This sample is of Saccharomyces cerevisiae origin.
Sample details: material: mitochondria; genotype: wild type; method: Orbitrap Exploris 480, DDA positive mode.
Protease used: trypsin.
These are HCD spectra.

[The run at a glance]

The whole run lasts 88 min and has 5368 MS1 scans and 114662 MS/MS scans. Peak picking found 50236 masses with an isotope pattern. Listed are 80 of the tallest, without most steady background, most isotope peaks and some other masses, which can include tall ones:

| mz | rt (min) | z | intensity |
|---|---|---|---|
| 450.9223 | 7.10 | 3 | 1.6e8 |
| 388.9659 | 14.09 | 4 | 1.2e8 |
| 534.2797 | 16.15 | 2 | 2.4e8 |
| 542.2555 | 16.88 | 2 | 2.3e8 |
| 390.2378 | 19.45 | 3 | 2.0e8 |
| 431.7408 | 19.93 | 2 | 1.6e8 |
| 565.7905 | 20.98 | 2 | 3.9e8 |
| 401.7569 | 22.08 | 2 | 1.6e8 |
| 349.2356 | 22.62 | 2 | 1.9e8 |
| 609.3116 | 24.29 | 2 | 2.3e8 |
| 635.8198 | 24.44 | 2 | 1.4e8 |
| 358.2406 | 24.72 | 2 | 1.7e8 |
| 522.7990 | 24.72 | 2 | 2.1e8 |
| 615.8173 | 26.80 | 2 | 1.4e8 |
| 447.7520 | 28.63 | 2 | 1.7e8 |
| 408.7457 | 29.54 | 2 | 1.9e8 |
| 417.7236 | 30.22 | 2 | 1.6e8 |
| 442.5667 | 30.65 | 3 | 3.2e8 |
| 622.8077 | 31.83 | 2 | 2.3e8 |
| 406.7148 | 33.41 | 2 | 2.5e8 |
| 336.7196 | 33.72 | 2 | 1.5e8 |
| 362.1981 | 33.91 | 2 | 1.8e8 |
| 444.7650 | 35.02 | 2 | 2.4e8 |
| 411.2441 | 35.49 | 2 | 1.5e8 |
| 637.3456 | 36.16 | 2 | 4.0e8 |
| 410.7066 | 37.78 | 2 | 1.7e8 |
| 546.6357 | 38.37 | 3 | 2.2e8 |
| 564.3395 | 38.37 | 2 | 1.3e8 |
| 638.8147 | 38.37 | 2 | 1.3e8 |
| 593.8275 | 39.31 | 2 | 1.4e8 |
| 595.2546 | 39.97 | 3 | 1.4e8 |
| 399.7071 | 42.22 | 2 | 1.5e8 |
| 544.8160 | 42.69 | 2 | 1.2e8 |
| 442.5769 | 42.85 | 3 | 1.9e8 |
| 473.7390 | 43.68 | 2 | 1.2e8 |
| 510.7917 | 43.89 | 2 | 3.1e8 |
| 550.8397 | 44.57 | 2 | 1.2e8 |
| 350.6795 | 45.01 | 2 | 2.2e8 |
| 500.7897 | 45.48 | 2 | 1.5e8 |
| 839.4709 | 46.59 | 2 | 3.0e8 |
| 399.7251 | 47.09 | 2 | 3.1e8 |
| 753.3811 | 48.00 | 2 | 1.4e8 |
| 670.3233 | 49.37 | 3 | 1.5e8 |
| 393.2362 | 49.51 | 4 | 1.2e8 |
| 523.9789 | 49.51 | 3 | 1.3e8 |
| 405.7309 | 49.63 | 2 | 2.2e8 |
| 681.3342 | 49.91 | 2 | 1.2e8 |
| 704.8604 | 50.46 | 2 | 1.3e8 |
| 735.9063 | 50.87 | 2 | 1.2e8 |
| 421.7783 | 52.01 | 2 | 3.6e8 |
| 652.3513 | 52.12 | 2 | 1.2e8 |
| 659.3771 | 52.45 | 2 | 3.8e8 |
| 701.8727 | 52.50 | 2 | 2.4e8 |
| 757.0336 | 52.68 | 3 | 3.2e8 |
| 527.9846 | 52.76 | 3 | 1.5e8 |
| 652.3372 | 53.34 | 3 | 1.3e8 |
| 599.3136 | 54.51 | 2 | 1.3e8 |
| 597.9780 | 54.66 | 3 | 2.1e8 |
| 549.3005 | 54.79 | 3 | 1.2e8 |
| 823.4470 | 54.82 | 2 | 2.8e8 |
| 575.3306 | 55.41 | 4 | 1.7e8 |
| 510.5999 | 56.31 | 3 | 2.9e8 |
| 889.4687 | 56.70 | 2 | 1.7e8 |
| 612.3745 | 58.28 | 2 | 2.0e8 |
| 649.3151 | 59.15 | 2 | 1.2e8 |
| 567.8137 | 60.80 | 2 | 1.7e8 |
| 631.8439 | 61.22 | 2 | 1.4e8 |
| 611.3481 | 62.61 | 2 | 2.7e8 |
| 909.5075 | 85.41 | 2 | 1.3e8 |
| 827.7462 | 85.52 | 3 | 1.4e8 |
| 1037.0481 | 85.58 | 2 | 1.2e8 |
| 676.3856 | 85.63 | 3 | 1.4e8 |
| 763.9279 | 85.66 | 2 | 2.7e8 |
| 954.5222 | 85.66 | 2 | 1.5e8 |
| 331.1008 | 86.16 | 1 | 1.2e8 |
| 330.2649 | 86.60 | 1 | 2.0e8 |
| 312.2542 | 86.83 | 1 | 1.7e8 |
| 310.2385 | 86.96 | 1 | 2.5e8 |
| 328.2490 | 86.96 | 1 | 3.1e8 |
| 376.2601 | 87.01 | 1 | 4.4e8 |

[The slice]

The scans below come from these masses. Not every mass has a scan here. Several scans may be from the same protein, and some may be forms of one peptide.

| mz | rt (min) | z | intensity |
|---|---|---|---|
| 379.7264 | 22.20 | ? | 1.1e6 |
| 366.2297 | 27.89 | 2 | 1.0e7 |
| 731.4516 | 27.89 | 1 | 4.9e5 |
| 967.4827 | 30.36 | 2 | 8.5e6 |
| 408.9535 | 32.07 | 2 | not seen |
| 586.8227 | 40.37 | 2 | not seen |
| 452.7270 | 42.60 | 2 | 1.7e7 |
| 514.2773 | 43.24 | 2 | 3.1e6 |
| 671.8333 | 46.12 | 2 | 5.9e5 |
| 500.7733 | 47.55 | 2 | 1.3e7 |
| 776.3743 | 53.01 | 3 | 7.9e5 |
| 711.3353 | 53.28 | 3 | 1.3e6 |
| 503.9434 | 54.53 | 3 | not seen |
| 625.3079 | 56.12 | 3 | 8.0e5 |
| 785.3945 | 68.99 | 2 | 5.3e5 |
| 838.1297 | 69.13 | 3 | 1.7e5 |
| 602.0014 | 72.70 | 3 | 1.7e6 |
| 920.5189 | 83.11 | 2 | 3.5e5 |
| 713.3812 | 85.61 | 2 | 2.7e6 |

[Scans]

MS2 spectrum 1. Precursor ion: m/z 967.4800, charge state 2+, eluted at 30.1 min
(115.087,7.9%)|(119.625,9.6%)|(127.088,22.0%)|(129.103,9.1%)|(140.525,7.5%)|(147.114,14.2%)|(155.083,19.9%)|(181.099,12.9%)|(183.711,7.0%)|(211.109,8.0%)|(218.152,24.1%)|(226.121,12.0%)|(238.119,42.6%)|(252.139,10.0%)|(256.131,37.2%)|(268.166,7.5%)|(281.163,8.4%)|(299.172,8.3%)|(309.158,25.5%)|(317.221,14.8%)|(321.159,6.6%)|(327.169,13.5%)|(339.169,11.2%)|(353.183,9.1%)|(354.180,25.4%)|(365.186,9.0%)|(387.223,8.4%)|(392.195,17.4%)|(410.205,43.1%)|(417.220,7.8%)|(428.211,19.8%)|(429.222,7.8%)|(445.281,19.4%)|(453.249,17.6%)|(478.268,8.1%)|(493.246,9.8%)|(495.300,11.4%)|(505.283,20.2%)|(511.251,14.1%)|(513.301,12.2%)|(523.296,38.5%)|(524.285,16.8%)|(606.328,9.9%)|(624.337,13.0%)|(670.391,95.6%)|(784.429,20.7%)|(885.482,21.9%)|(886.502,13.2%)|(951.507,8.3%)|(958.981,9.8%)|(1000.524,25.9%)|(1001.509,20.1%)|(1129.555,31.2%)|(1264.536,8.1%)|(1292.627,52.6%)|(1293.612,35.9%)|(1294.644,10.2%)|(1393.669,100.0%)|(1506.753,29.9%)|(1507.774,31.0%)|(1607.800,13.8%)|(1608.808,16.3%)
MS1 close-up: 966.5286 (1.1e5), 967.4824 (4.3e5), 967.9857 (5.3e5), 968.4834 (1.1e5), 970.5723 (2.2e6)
Best hit: GPTATITYEDTNPQQVAK
P(correct): 99%
Alternative assignments: none close
Assigned peaks:
* 127.088 = a2
* 129.103 = y1-H2O
* 147.114 = y1
* 155.083 = b2
* 218.152 = y2
* 226.121 = internal PQ
* 238.119 = b3-H2O
* 256.131 = b3
* 299.172 = a4
* 309.158 = b4-H2O
* 317.221 = y3
* 327.169 = b4
* 354.180 = internal PQQ
* 410.205 = b5-H2O
* 445.281 = y4
* 453.249 = internal PQQV
* 523.296 = b6-H2O
* 524.285 = internal PQQVA
* 624.337 = b7-H2O
* 670.391 = y6
* 784.429 = y7
* 885.482 = y8
* 958.981 = prec-NH3 2+
* 1129.555 = y10
* 1292.627 = y11
* 1393.669 = y12
* 1506.753 = y13
* 1607.800 = y14
* 1608.808 = y14 isotope

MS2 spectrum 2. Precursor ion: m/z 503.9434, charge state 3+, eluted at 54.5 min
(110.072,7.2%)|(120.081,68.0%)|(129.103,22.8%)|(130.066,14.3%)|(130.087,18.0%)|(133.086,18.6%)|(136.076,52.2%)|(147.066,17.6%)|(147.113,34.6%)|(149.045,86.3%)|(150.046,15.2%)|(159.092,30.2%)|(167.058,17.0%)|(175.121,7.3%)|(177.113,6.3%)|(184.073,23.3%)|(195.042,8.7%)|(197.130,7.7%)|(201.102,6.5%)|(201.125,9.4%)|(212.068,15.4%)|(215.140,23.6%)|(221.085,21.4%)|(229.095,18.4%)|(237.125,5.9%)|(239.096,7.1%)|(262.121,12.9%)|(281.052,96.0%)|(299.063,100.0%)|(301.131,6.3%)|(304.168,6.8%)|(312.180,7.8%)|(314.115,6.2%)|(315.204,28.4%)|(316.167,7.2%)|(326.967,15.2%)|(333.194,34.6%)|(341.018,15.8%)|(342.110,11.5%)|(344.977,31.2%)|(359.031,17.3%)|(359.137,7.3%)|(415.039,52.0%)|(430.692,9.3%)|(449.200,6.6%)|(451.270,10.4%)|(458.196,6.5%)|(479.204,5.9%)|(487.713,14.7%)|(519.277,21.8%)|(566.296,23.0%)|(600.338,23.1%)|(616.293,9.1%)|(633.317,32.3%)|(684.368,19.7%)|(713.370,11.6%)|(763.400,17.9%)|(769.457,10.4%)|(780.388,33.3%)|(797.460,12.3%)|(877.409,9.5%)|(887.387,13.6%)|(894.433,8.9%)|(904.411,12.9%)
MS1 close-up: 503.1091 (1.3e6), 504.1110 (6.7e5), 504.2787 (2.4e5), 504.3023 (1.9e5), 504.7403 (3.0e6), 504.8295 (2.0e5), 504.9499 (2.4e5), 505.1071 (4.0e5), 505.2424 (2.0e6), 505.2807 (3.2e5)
Best hit: ILRDEGLFN(+0.98)LYR
P(correct): 70%
Alternative assignments: another sequence or form (prob. 30%)
Assigned peaks:
* 120.081 = immonium F
* 136.076 = immonium Y
* 175.121 = y1
* 451.270 = y3
* 566.296 = y4
* 633.317 = y10-H2O 2+
* 684.368 = b6
* 713.370 = y5
* 797.460 = b7

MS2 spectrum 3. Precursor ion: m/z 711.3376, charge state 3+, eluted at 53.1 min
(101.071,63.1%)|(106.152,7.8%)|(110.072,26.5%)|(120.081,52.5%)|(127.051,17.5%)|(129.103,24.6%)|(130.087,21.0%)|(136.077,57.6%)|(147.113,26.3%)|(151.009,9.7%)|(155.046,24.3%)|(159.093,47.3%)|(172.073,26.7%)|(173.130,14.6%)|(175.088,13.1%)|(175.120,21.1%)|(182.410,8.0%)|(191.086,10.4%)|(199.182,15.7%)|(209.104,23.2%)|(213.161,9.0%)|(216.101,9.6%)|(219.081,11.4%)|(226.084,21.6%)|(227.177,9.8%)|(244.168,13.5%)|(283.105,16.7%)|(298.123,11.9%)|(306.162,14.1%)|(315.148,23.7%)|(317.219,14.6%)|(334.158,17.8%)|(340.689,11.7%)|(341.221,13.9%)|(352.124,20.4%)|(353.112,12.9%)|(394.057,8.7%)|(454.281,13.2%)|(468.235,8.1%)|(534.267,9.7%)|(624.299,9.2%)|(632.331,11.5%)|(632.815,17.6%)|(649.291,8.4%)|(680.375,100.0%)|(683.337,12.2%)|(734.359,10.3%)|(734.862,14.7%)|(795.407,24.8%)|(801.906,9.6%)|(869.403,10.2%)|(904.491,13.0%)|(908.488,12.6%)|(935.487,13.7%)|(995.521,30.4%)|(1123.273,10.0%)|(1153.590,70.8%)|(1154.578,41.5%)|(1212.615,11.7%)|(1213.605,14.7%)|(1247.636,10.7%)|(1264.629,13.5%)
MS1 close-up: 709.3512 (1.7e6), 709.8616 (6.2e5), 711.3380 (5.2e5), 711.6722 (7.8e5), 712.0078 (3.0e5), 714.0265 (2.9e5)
Best hit: GNQSMFWQGTSLDPEHGIK
P(correct): 99%
Alternative assignments: none close
Assigned peaks:
* 101.071 = immonium Q
* 110.072 = immonium H
* 120.081 = immonium F
* 129.103 = y1-H2O
* 130.087 = y1-NH3
* 147.113 = y1
* 155.046 = b2-NH3
* 159.093 = immonium W
* 172.073 = b2
* 191.086 = internal SM-CO
* 216.101 = internal QS
* 219.081 = internal SM
* 283.105 = b3-NH3
* 306.162 = internal FW-CO
* 315.148 = internal WQ
* 317.219 = y3
* 334.158 = internal FW
* 340.689 = y6 2+
* 454.281 = y4
* 534.267 = internal PEHGI
* 632.331 = y12-H2O 2+
* 632.815 = y12-NH3 2+
* 680.375 = y6
* 734.359 = y13 2+
* 734.862 = y13 2+ isotope
* 795.407 = y7
* 908.488 = y8
* 995.521 = y9
* 1153.590 = y11
* 1264.629 = y12-NH3

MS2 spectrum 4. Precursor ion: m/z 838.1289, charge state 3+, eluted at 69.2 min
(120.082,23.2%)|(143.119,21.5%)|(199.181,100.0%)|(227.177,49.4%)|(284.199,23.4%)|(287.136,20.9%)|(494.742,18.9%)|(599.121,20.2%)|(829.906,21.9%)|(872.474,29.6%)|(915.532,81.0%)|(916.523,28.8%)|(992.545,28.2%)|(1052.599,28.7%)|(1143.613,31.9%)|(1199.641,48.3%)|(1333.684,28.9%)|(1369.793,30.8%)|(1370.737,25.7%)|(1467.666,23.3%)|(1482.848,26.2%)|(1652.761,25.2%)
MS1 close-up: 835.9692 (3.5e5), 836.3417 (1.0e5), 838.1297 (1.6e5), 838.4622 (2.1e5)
Best hit: LLGSASAGIMEIAVFHPVDTISKR
P(correct): 90%
Alternative assignments: none close
Assigned peaks:
* 120.082 = immonium F
* 199.181 = a2
* 227.177 = b2
* 284.199 = b3
* 287.136 = internal ASAG
* 915.532 = y8
* 992.545 = y18 2+
* 1052.599 = y9
* 1143.613 = b12
* 1482.848 = y13

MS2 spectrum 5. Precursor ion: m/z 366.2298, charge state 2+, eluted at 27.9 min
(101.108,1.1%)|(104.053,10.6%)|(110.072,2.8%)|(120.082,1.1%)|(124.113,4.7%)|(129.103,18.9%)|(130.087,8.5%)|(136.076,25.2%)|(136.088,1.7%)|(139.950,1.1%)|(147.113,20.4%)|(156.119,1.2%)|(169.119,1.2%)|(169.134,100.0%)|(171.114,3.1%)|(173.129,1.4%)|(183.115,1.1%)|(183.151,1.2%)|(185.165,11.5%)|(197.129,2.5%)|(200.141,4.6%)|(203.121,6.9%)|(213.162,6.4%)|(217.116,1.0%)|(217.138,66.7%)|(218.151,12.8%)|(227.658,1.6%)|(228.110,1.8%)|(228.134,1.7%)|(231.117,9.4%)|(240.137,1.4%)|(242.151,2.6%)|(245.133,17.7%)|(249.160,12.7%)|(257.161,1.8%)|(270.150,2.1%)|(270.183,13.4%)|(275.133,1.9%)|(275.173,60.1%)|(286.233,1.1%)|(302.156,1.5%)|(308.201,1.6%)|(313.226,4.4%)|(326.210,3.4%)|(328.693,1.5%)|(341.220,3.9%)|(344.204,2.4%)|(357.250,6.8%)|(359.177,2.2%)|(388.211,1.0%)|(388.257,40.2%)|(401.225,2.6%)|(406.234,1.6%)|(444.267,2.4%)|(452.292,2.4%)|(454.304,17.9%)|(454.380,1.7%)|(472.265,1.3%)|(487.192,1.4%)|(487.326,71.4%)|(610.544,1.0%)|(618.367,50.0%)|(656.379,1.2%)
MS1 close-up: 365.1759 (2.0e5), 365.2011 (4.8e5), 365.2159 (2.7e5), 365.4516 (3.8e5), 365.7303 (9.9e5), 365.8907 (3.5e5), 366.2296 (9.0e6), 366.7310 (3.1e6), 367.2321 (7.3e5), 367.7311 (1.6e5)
Best hit: LMVIGAK
P(correct): 99%
Alternative assignments: none close
Assigned peaks:
* 101.108 = immonium K
* 104.053 = immonium M
* 129.103 = y1-H2O
* 130.087 = y1-NH3
* 147.113 = y1
* 171.114 = internal IG
* 185.165 = internal VI-CO
* 200.141 = y2-H2O
* 203.121 = internal MV-CO
* 213.162 = internal VI
* 217.138 = a2
* 218.151 = y2
* 231.117 = internal MV
* 242.151 = internal IGA
* 245.133 = b2
* 257.161 = y3-H2O
* 270.183 = internal VIG
* 275.173 = y3
* 341.220 = internal VIGA
* 344.204 = b3
* 388.257 = y4
* 401.225 = internal MVIG
* 487.326 = y5
* 618.367 = y6

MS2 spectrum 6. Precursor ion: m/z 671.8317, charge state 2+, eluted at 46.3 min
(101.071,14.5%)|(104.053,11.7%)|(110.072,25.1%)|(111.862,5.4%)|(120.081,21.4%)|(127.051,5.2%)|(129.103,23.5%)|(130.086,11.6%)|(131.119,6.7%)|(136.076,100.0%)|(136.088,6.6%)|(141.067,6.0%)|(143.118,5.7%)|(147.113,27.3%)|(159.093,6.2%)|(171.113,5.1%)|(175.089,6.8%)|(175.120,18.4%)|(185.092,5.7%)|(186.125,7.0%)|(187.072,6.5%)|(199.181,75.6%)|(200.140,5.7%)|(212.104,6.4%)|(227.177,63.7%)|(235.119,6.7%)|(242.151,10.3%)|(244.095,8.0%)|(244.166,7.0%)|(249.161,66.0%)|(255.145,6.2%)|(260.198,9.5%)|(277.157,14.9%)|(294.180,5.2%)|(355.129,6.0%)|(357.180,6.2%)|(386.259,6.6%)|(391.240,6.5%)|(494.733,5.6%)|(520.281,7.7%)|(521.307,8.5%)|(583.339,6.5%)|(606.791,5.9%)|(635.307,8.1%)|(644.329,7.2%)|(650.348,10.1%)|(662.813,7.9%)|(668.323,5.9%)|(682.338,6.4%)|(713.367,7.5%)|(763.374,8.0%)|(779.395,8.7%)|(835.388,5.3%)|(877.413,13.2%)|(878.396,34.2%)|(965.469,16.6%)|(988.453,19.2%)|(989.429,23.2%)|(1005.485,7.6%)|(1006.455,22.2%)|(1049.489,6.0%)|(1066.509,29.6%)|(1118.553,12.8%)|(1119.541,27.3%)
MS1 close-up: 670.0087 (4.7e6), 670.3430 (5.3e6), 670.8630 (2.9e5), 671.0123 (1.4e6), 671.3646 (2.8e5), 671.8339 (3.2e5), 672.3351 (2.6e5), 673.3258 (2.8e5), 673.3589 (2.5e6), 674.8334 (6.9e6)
Best hit: LYTGEEENLFK
P(correct): 99%
Alternative assignments: none close
Assigned peaks:
* 120.081 = immonium F
* 129.103 = y1-H2O
* 130.086 = y1-NH3
* 136.076 = immonium Y
* 147.113 = y1
* 249.161 = a2
* 277.157 = b2
* 294.180 = y2
* 357.180 = internal ENL
* 521.307 = y4
* 650.348 = y5
* 662.813 = prec-H2O 2+
* 779.395 = y6
* 965.469 = y8
* 1049.489 = b9
* 1066.509 = y9

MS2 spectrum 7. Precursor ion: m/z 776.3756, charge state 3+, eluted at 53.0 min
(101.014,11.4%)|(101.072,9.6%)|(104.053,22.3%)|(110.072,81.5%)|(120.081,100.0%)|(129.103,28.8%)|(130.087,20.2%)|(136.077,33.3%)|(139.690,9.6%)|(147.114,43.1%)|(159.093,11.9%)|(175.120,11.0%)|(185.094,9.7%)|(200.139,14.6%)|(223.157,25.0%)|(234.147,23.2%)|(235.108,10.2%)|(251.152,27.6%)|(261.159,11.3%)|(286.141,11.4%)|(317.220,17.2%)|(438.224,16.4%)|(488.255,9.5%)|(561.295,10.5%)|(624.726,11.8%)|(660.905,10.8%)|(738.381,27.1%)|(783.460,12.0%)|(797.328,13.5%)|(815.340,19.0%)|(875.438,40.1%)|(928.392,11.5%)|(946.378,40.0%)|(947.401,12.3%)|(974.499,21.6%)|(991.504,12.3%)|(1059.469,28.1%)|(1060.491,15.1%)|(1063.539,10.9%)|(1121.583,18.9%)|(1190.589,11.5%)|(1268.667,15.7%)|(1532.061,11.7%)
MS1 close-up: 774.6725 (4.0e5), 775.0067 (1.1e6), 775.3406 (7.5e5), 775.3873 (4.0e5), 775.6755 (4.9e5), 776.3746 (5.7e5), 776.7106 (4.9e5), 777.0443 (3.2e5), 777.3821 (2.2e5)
Best hit: HLM(+15.99)ENSSMIFFVHYNNLSK
P(correct): 99%
Alternative assignments: none close
Assigned peaks:
* 104.053 = immonium M
* 110.072 = immonium H
* 120.081 = immonium F
* 129.103 = y1-H2O
* 130.087 = y1-NH3
* 136.077 = immonium Y
* 147.114 = y1
* 223.157 = a2
* 234.147 = y2
* 251.152 = b2
* 261.159 = internal IF
* 438.224 = y7 2+
* 561.295 = y9 2+
* 738.381 = y6
* 797.328 = b7-H2O
* 815.340 = b7
* 875.438 = y7
* 946.378 = b8
* 974.499 = y8
* 1059.469 = b9
* 1121.583 = y9
* 1268.667 = y10

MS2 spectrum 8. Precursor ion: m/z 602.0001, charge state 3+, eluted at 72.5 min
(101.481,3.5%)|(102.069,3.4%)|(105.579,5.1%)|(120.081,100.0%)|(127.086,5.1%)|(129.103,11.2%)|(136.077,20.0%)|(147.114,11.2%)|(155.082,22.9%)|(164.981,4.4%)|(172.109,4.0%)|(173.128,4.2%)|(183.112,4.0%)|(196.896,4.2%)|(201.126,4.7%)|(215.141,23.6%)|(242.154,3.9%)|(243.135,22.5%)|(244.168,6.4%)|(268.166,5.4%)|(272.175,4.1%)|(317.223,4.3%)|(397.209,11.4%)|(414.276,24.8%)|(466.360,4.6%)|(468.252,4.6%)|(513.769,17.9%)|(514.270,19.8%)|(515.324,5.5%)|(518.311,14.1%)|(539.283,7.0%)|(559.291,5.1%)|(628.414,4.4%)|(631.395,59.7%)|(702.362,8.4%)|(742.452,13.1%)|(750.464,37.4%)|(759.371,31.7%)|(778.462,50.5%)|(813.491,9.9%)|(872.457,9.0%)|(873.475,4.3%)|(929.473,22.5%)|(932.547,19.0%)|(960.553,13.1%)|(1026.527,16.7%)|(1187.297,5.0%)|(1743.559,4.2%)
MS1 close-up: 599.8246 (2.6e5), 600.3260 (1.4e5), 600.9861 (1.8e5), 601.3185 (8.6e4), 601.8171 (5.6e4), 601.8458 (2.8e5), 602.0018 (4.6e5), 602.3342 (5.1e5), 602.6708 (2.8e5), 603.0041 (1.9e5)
Best hit: RLFTLFPGLGYAASYK
P(correct): 99%
Alternative assignments: none close
Assigned peaks:
* 120.081 = immonium F
* 127.086 = b2-NH3 2+
* 129.103 = y1-H2O
* 136.077 = immonium Y
* 147.114 = y1
* 155.082 = internal PG
* 215.141 = internal TL
* 268.166 = internal PGL
* 397.209 = y3
* 468.252 = y4
* 513.769 = y10 2+
* 514.270 = y10 2+ isotope
* 518.311 = b4
* 539.283 = y5
* 559.291 = internal PGLGYA
* 631.395 = b5
* 759.371 = y7
* 778.462 = b6
* 872.457 = y8
* 929.473 = y9
* 932.547 = b8
* 1026.527 = y10

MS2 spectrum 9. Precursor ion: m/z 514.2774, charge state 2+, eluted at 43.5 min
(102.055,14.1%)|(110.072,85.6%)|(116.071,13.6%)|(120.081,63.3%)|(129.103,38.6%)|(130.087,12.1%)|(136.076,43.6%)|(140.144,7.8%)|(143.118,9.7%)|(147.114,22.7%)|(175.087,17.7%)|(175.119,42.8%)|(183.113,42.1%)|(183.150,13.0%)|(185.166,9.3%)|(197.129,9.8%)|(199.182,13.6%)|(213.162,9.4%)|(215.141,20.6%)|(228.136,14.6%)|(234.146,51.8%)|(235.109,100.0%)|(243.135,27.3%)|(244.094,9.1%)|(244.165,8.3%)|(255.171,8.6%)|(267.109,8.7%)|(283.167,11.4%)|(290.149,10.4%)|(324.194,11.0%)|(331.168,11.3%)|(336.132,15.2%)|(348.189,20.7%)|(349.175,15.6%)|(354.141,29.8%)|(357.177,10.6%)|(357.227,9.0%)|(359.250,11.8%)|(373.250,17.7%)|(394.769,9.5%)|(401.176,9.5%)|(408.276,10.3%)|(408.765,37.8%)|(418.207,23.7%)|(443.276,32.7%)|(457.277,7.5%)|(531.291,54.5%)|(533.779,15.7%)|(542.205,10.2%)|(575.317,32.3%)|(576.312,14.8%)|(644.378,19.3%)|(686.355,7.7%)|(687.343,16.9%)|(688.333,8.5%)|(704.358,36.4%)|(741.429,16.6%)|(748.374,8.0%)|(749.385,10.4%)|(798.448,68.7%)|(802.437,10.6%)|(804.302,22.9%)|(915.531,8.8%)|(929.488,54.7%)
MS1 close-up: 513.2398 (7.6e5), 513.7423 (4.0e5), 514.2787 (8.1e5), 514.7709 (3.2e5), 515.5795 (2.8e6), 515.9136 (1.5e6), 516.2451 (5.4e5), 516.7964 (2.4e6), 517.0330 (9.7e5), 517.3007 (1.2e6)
Best hit: (-17.03)-QVLENLNSK
P(correct): 99%
Alternative assignments: none close
Assigned peaks:
* 102.055 = immonium E
* 129.103 = y1-H2O
* 130.087 = y1-NH3
* 147.114 = y1
* 183.113 = a2
* 234.146 = y2
* 324.194 = b3
* 348.189 = y3
* 575.317 = y5
* 686.355 = y6-H2O
* 704.358 = y6

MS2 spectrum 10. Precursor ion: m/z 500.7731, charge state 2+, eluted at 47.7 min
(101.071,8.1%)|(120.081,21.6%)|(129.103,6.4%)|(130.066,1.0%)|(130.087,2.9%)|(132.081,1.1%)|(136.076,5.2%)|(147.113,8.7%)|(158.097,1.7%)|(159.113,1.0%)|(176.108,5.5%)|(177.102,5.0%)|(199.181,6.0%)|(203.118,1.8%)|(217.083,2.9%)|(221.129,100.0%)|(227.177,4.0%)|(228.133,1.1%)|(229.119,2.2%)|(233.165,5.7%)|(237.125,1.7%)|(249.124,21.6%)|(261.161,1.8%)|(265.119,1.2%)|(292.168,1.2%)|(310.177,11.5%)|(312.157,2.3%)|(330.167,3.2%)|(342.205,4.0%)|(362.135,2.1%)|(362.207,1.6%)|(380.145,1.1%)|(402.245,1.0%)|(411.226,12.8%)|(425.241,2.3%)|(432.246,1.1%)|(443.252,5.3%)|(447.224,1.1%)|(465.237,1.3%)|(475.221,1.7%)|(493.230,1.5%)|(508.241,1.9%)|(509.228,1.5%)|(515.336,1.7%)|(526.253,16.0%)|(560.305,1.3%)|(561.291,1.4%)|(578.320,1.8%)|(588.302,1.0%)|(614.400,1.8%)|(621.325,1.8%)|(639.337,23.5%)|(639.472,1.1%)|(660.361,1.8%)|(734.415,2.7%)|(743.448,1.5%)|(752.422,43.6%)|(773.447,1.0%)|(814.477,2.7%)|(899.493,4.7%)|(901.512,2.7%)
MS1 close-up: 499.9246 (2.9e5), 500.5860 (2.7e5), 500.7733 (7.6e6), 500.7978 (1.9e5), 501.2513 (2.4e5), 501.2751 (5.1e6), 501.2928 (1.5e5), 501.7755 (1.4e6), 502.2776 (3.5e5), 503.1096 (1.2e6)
Best hit: TFLIDTYK
P(correct): 99%
Alternative assignments: none close
Assigned peaks:
* 120.081 = immonium F
* 129.103 = y1-H2O
* 130.087 = y1-NH3
* 136.076 = immonium Y
* 147.113 = y1
* 199.181 = internal LI-CO
* 217.083 = internal DT
* 221.129 = a2
* 227.177 = internal LI
* 229.119 = internal ID
* 233.165 = internal FL-CO
* 237.125 = internal TY-CO
* 249.124 = b2
* 261.161 = internal FL
* 265.119 = internal TY
* 292.168 = y2-H2O
* 310.177 = y2
* 312.157 = internal IDT-H2O
* 330.167 = internal IDT
* 342.205 = internal LID
* 362.135 = internal DTY-H2O
* 362.207 = b3
* 380.145 = internal DTY
* 411.226 = y3
* 443.252 = internal LIDT
* 493.230 = internal IDTY
* 508.241 = y4-H2O
* 509.228 = y4-NH3
* 526.253 = y4
* 621.325 = y5-H2O
* 639.337 = y5
* 734.415 = y6-H2O
* 752.422 = y6
* 899.493 = y7

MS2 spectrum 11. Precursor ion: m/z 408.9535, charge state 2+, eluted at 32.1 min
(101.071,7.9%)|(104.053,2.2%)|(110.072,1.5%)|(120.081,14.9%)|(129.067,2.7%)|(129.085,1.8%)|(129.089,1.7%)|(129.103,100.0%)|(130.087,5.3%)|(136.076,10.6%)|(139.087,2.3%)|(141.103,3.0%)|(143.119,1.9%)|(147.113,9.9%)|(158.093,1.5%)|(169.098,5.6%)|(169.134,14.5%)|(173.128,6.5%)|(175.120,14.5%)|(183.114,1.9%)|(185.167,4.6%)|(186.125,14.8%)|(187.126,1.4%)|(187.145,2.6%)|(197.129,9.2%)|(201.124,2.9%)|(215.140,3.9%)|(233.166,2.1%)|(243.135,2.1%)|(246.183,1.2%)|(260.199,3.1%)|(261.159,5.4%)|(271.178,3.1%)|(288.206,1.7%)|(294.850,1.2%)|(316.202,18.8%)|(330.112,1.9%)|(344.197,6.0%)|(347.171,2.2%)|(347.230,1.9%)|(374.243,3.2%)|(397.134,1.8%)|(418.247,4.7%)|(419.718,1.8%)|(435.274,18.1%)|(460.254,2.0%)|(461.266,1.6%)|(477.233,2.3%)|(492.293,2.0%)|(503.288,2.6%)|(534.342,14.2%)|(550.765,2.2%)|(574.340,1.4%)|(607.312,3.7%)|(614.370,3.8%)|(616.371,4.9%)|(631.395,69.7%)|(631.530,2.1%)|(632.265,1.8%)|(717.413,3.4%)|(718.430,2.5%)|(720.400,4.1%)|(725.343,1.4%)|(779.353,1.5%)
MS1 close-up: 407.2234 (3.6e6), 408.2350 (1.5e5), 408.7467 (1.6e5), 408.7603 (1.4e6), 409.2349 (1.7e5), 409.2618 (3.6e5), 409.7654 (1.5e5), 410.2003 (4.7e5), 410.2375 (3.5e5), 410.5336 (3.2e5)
Best hit: unidentified

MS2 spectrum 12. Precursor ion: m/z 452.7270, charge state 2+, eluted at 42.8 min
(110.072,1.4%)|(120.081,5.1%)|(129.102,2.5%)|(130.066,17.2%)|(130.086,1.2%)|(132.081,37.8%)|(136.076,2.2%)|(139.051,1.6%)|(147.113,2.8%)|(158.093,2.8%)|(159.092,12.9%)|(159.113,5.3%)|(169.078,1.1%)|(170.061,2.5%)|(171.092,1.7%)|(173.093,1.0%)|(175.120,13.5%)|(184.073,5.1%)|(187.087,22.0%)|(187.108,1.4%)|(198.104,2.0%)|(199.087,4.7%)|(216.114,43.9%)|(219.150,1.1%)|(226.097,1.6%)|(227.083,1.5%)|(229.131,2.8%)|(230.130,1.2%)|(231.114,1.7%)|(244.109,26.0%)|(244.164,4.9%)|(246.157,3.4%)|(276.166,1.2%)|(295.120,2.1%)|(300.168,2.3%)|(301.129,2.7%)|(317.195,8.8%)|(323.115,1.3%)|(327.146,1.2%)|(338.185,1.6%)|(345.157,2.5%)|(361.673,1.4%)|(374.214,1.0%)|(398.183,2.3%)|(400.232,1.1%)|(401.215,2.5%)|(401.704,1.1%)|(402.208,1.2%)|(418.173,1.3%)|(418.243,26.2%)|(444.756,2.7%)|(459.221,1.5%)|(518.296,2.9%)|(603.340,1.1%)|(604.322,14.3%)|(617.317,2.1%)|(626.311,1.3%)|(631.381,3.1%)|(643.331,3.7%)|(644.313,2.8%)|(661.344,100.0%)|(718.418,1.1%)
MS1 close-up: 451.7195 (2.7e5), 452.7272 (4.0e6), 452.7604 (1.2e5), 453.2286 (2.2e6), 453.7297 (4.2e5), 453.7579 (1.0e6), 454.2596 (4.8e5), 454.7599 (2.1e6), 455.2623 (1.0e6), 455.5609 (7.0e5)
Best hit: GWGWTAAR
P(correct): 99%
Alternative assignments: none close
Assigned peaks:
* 158.093 = y1-NH3
* 159.092 = immonium W
* 173.093 = internal TA
* 175.120 = y1
* 216.114 = a2
* 226.097 = b2-H2O
* 229.131 = y2-NH3
* 244.109 = b2
* 246.157 = y2
* 300.168 = y3-NH3
* 301.129 = b3
* 317.195 = y3
* 327.146 = internal GWT-H2O
* 345.157 = internal GWT
* 400.232 = y4-H2O
* 401.215 = y4-NH3
* 418.243 = y4
* 604.322 = y5
* 643.331 = y6-H2O
* 644.313 = y6-NH3
* 661.344 = y6

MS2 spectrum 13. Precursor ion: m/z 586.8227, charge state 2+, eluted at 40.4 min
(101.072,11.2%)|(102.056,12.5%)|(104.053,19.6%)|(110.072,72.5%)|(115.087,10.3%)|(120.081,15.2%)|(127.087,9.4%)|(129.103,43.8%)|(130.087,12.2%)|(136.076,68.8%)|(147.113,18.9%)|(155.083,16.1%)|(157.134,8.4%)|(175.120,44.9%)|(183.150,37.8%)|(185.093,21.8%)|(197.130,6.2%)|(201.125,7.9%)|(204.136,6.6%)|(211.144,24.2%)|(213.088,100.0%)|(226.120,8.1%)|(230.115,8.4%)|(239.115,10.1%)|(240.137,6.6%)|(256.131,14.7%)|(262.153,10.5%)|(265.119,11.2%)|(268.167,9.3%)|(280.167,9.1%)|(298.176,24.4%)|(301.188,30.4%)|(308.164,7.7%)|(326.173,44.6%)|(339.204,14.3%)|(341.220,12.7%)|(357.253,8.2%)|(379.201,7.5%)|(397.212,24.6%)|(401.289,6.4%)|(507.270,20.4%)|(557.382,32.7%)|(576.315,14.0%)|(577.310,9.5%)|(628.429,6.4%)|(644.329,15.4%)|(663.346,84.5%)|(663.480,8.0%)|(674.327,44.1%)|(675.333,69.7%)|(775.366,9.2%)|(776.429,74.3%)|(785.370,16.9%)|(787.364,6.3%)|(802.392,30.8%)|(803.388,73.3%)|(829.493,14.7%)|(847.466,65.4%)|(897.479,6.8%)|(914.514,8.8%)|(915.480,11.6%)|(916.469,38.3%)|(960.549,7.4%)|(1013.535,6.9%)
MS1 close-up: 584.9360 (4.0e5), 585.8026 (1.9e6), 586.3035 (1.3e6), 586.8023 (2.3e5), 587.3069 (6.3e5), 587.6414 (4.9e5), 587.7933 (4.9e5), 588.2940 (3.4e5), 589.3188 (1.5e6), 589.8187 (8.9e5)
Best hit: IPDAIM(+15.99)EVLR
P(correct): 99%
Alternative assignments: none close
Assigned peaks:
* 102.056 = immonium E
* 104.053 = immonium M
* 175.120 = y1
* 183.150 = a2
* 211.144 = b2
* 298.176 = a3
* 308.164 = b3-H2O
* 326.173 = b3
* 379.201 = b4-H2O
* 397.212 = b4
* 663.346 = y5
* 776.429 = y6
* 847.466 = y7

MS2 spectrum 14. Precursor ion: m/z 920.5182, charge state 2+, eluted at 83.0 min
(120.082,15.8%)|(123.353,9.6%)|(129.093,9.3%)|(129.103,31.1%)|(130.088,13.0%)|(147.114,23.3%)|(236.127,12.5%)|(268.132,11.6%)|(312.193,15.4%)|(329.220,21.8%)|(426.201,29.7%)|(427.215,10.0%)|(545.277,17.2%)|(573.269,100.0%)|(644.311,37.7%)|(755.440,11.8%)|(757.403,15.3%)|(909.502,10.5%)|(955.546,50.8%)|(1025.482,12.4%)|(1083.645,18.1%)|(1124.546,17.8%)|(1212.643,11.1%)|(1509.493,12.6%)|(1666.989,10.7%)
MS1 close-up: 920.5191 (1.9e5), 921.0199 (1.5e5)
Best hit: none found

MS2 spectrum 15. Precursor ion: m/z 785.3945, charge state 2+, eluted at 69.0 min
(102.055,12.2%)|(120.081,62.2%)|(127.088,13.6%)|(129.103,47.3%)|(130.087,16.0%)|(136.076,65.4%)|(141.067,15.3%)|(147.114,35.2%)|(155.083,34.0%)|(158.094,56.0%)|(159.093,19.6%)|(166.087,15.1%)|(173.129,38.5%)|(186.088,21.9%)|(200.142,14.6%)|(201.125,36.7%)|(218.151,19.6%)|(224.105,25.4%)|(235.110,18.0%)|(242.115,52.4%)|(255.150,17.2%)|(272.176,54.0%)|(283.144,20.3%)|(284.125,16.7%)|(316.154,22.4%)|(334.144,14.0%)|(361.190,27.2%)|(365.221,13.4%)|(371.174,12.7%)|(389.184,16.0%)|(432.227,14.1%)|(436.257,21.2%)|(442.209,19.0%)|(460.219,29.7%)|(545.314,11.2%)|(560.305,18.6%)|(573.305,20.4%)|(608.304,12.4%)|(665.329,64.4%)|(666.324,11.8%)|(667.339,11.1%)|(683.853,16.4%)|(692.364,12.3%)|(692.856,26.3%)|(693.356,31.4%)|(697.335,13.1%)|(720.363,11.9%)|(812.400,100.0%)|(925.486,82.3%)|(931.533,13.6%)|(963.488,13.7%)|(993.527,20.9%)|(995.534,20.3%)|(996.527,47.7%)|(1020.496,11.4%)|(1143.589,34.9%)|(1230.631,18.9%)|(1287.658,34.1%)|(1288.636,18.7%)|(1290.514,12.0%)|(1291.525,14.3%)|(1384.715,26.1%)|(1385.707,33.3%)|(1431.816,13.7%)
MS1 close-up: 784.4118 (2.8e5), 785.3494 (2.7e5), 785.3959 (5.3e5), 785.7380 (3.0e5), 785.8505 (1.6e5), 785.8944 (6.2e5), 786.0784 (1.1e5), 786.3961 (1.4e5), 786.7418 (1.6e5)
Best hit: NAPGSFALFGGN(+0.98)AFAK
P(correct): 95%
Alternative assignments: none close
Assigned peaks:
* 120.081 = immonium F
* 127.088 = internal PG-CO
* 129.103 = y1-H2O
* 130.087 = y1-NH3
* 147.114 = y1
* 155.083 = internal PG
* 158.094 = a2
* 186.088 = b2
* 200.142 = y2-H2O
* 201.125 = y2-NH3
* 218.151 = y2
* 224.105 = internal PGS-H2O
* 235.110 = internal SF
* 242.115 = internal PGS
* 255.150 = a3
* 283.144 = b3
* 334.144 = internal N(+0.98)AF
* 365.221 = y3
* 389.184 = internal PGSF
* 436.257 = y4
* 460.219 = internal PGSFA
* 573.305 = internal PGSFAL
* 608.304 = y6
* 665.329 = y7
* 683.853 = y14-H2O 2+
* 692.856 = y14 2+
* 693.356 = y14 2+ isotope
* 812.400 = y8
* 925.486 = y9
* 996.527 = y10
* 1143.589 = y11
* 1230.631 = y12
* 1287.658 = y13
* 1384.715 = y14
* 1385.707 = y14 isotope

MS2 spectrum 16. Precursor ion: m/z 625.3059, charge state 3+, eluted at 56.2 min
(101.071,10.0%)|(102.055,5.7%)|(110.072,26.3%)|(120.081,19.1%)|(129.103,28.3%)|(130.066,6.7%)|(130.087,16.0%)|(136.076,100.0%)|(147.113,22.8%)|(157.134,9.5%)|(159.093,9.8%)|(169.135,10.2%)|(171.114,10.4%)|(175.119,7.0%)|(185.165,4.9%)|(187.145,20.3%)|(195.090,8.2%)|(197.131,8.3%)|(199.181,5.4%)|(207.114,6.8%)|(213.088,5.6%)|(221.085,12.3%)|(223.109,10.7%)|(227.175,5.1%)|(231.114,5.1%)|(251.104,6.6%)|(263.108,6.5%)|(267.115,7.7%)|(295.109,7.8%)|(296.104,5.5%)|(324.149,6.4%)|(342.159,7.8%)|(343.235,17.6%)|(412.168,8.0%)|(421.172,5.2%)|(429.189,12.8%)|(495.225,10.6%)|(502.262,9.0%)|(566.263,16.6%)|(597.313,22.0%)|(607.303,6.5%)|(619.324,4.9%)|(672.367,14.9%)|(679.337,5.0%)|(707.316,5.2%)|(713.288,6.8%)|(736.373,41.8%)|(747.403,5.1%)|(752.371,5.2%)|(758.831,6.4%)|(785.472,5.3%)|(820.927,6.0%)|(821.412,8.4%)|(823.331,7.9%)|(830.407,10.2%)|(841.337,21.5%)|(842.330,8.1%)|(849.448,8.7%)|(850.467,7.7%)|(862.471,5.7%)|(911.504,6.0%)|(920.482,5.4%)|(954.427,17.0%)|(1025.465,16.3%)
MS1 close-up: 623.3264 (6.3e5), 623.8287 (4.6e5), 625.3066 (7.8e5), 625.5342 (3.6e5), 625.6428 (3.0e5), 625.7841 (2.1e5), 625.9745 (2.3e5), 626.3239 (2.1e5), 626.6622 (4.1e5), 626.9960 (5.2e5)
Best hit: DMHPMTQLAIGLASM(+15.99)NK
P(correct): 99%
Alternative assignments: none close
Assigned peaks:
* 101.071 = immonium Q
* 110.072 = immonium H
* 129.103 = y1-H2O
* 130.087 = y1-NH3
* 147.113 = y1
* 412.168 = b7-H2O 2+
* 421.172 = b7 2+
* 495.225 = y4
* 502.262 = y5-CH4SO
* 566.263 = y5
* 672.367 = y7-CH4SO
* 679.337 = y6
* 713.288 = b6
* 736.373 = y7
* 823.331 = b7-H2O
* 841.337 = b7
* 849.448 = y8
* 920.482 = y9
* 954.427 = b8
* 1025.465 = b9

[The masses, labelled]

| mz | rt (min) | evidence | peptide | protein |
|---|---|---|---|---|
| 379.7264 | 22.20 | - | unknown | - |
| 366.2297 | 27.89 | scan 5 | LMVIGAK | MRPL11 |
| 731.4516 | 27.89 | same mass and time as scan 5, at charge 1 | LMVIGAK | MRPL11 |
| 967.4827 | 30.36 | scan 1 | GPTATITYEDTNPQQVAK | MRPL11 |
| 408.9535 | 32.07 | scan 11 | unknown | - |
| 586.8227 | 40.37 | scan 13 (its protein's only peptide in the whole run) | IPDAIM(+15.99)EVLR | SPT20 (rests on one peptide) |
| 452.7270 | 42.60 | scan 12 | GWGWTAAR | GGC1 |
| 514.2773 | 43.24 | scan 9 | (-17.03)-QVLENLNSK | LYS12 |
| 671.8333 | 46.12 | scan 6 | LYTGEEENLFK | MRM2 |
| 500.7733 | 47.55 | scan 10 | TFLIDTYK | MRPL11 |
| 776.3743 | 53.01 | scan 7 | HLM(+15.99)ENSSMIFFVHYNNLSK | MRPL11 |
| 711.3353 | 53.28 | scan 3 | GNQSMFWQGTSLDPEHGIK | CIT3 |
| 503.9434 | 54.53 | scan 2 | ILRDEGLFN(+0.98)LYR (uncertain) | GGC1, if the peptide is right |
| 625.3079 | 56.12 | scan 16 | DMHPMTQLAIGLASM(+15.99)NK | CIT3 |
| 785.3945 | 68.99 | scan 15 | NAPGSFALFGGN(+0.98)AFAK | GGC1 |
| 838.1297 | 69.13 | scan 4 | LLGSASAGIMEIAVFHPVDTISKR | GGC1 |
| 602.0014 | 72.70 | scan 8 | RLFTLFPGLGYAASYK | GGC1 |
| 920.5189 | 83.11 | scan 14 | unknown | - |
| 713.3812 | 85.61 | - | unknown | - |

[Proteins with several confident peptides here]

- Scans 1, 5, 7 and 10: 4 peptides of Large ribosomal subunit protein uL10m (MRPL11, P36521). These scans cover residues 51-77, 135-152 and 164-170 of its 249 residues.
- Scans 3 and 16: 2 peptides of Citrate synthase 3, mitochondrial (CIT3, P43635). These scans cover residues 70-88 and 159-175 of its 486 residues.
- Scans 4, 8, 12 and 15: 4 peptides of Mitochondrial GTP/GDP carrier protein 1 (GGC1, P38988). These scans cover residues 14-37, 67-82 and 173-196 of its 300 residues. Scan 2 may belong here too.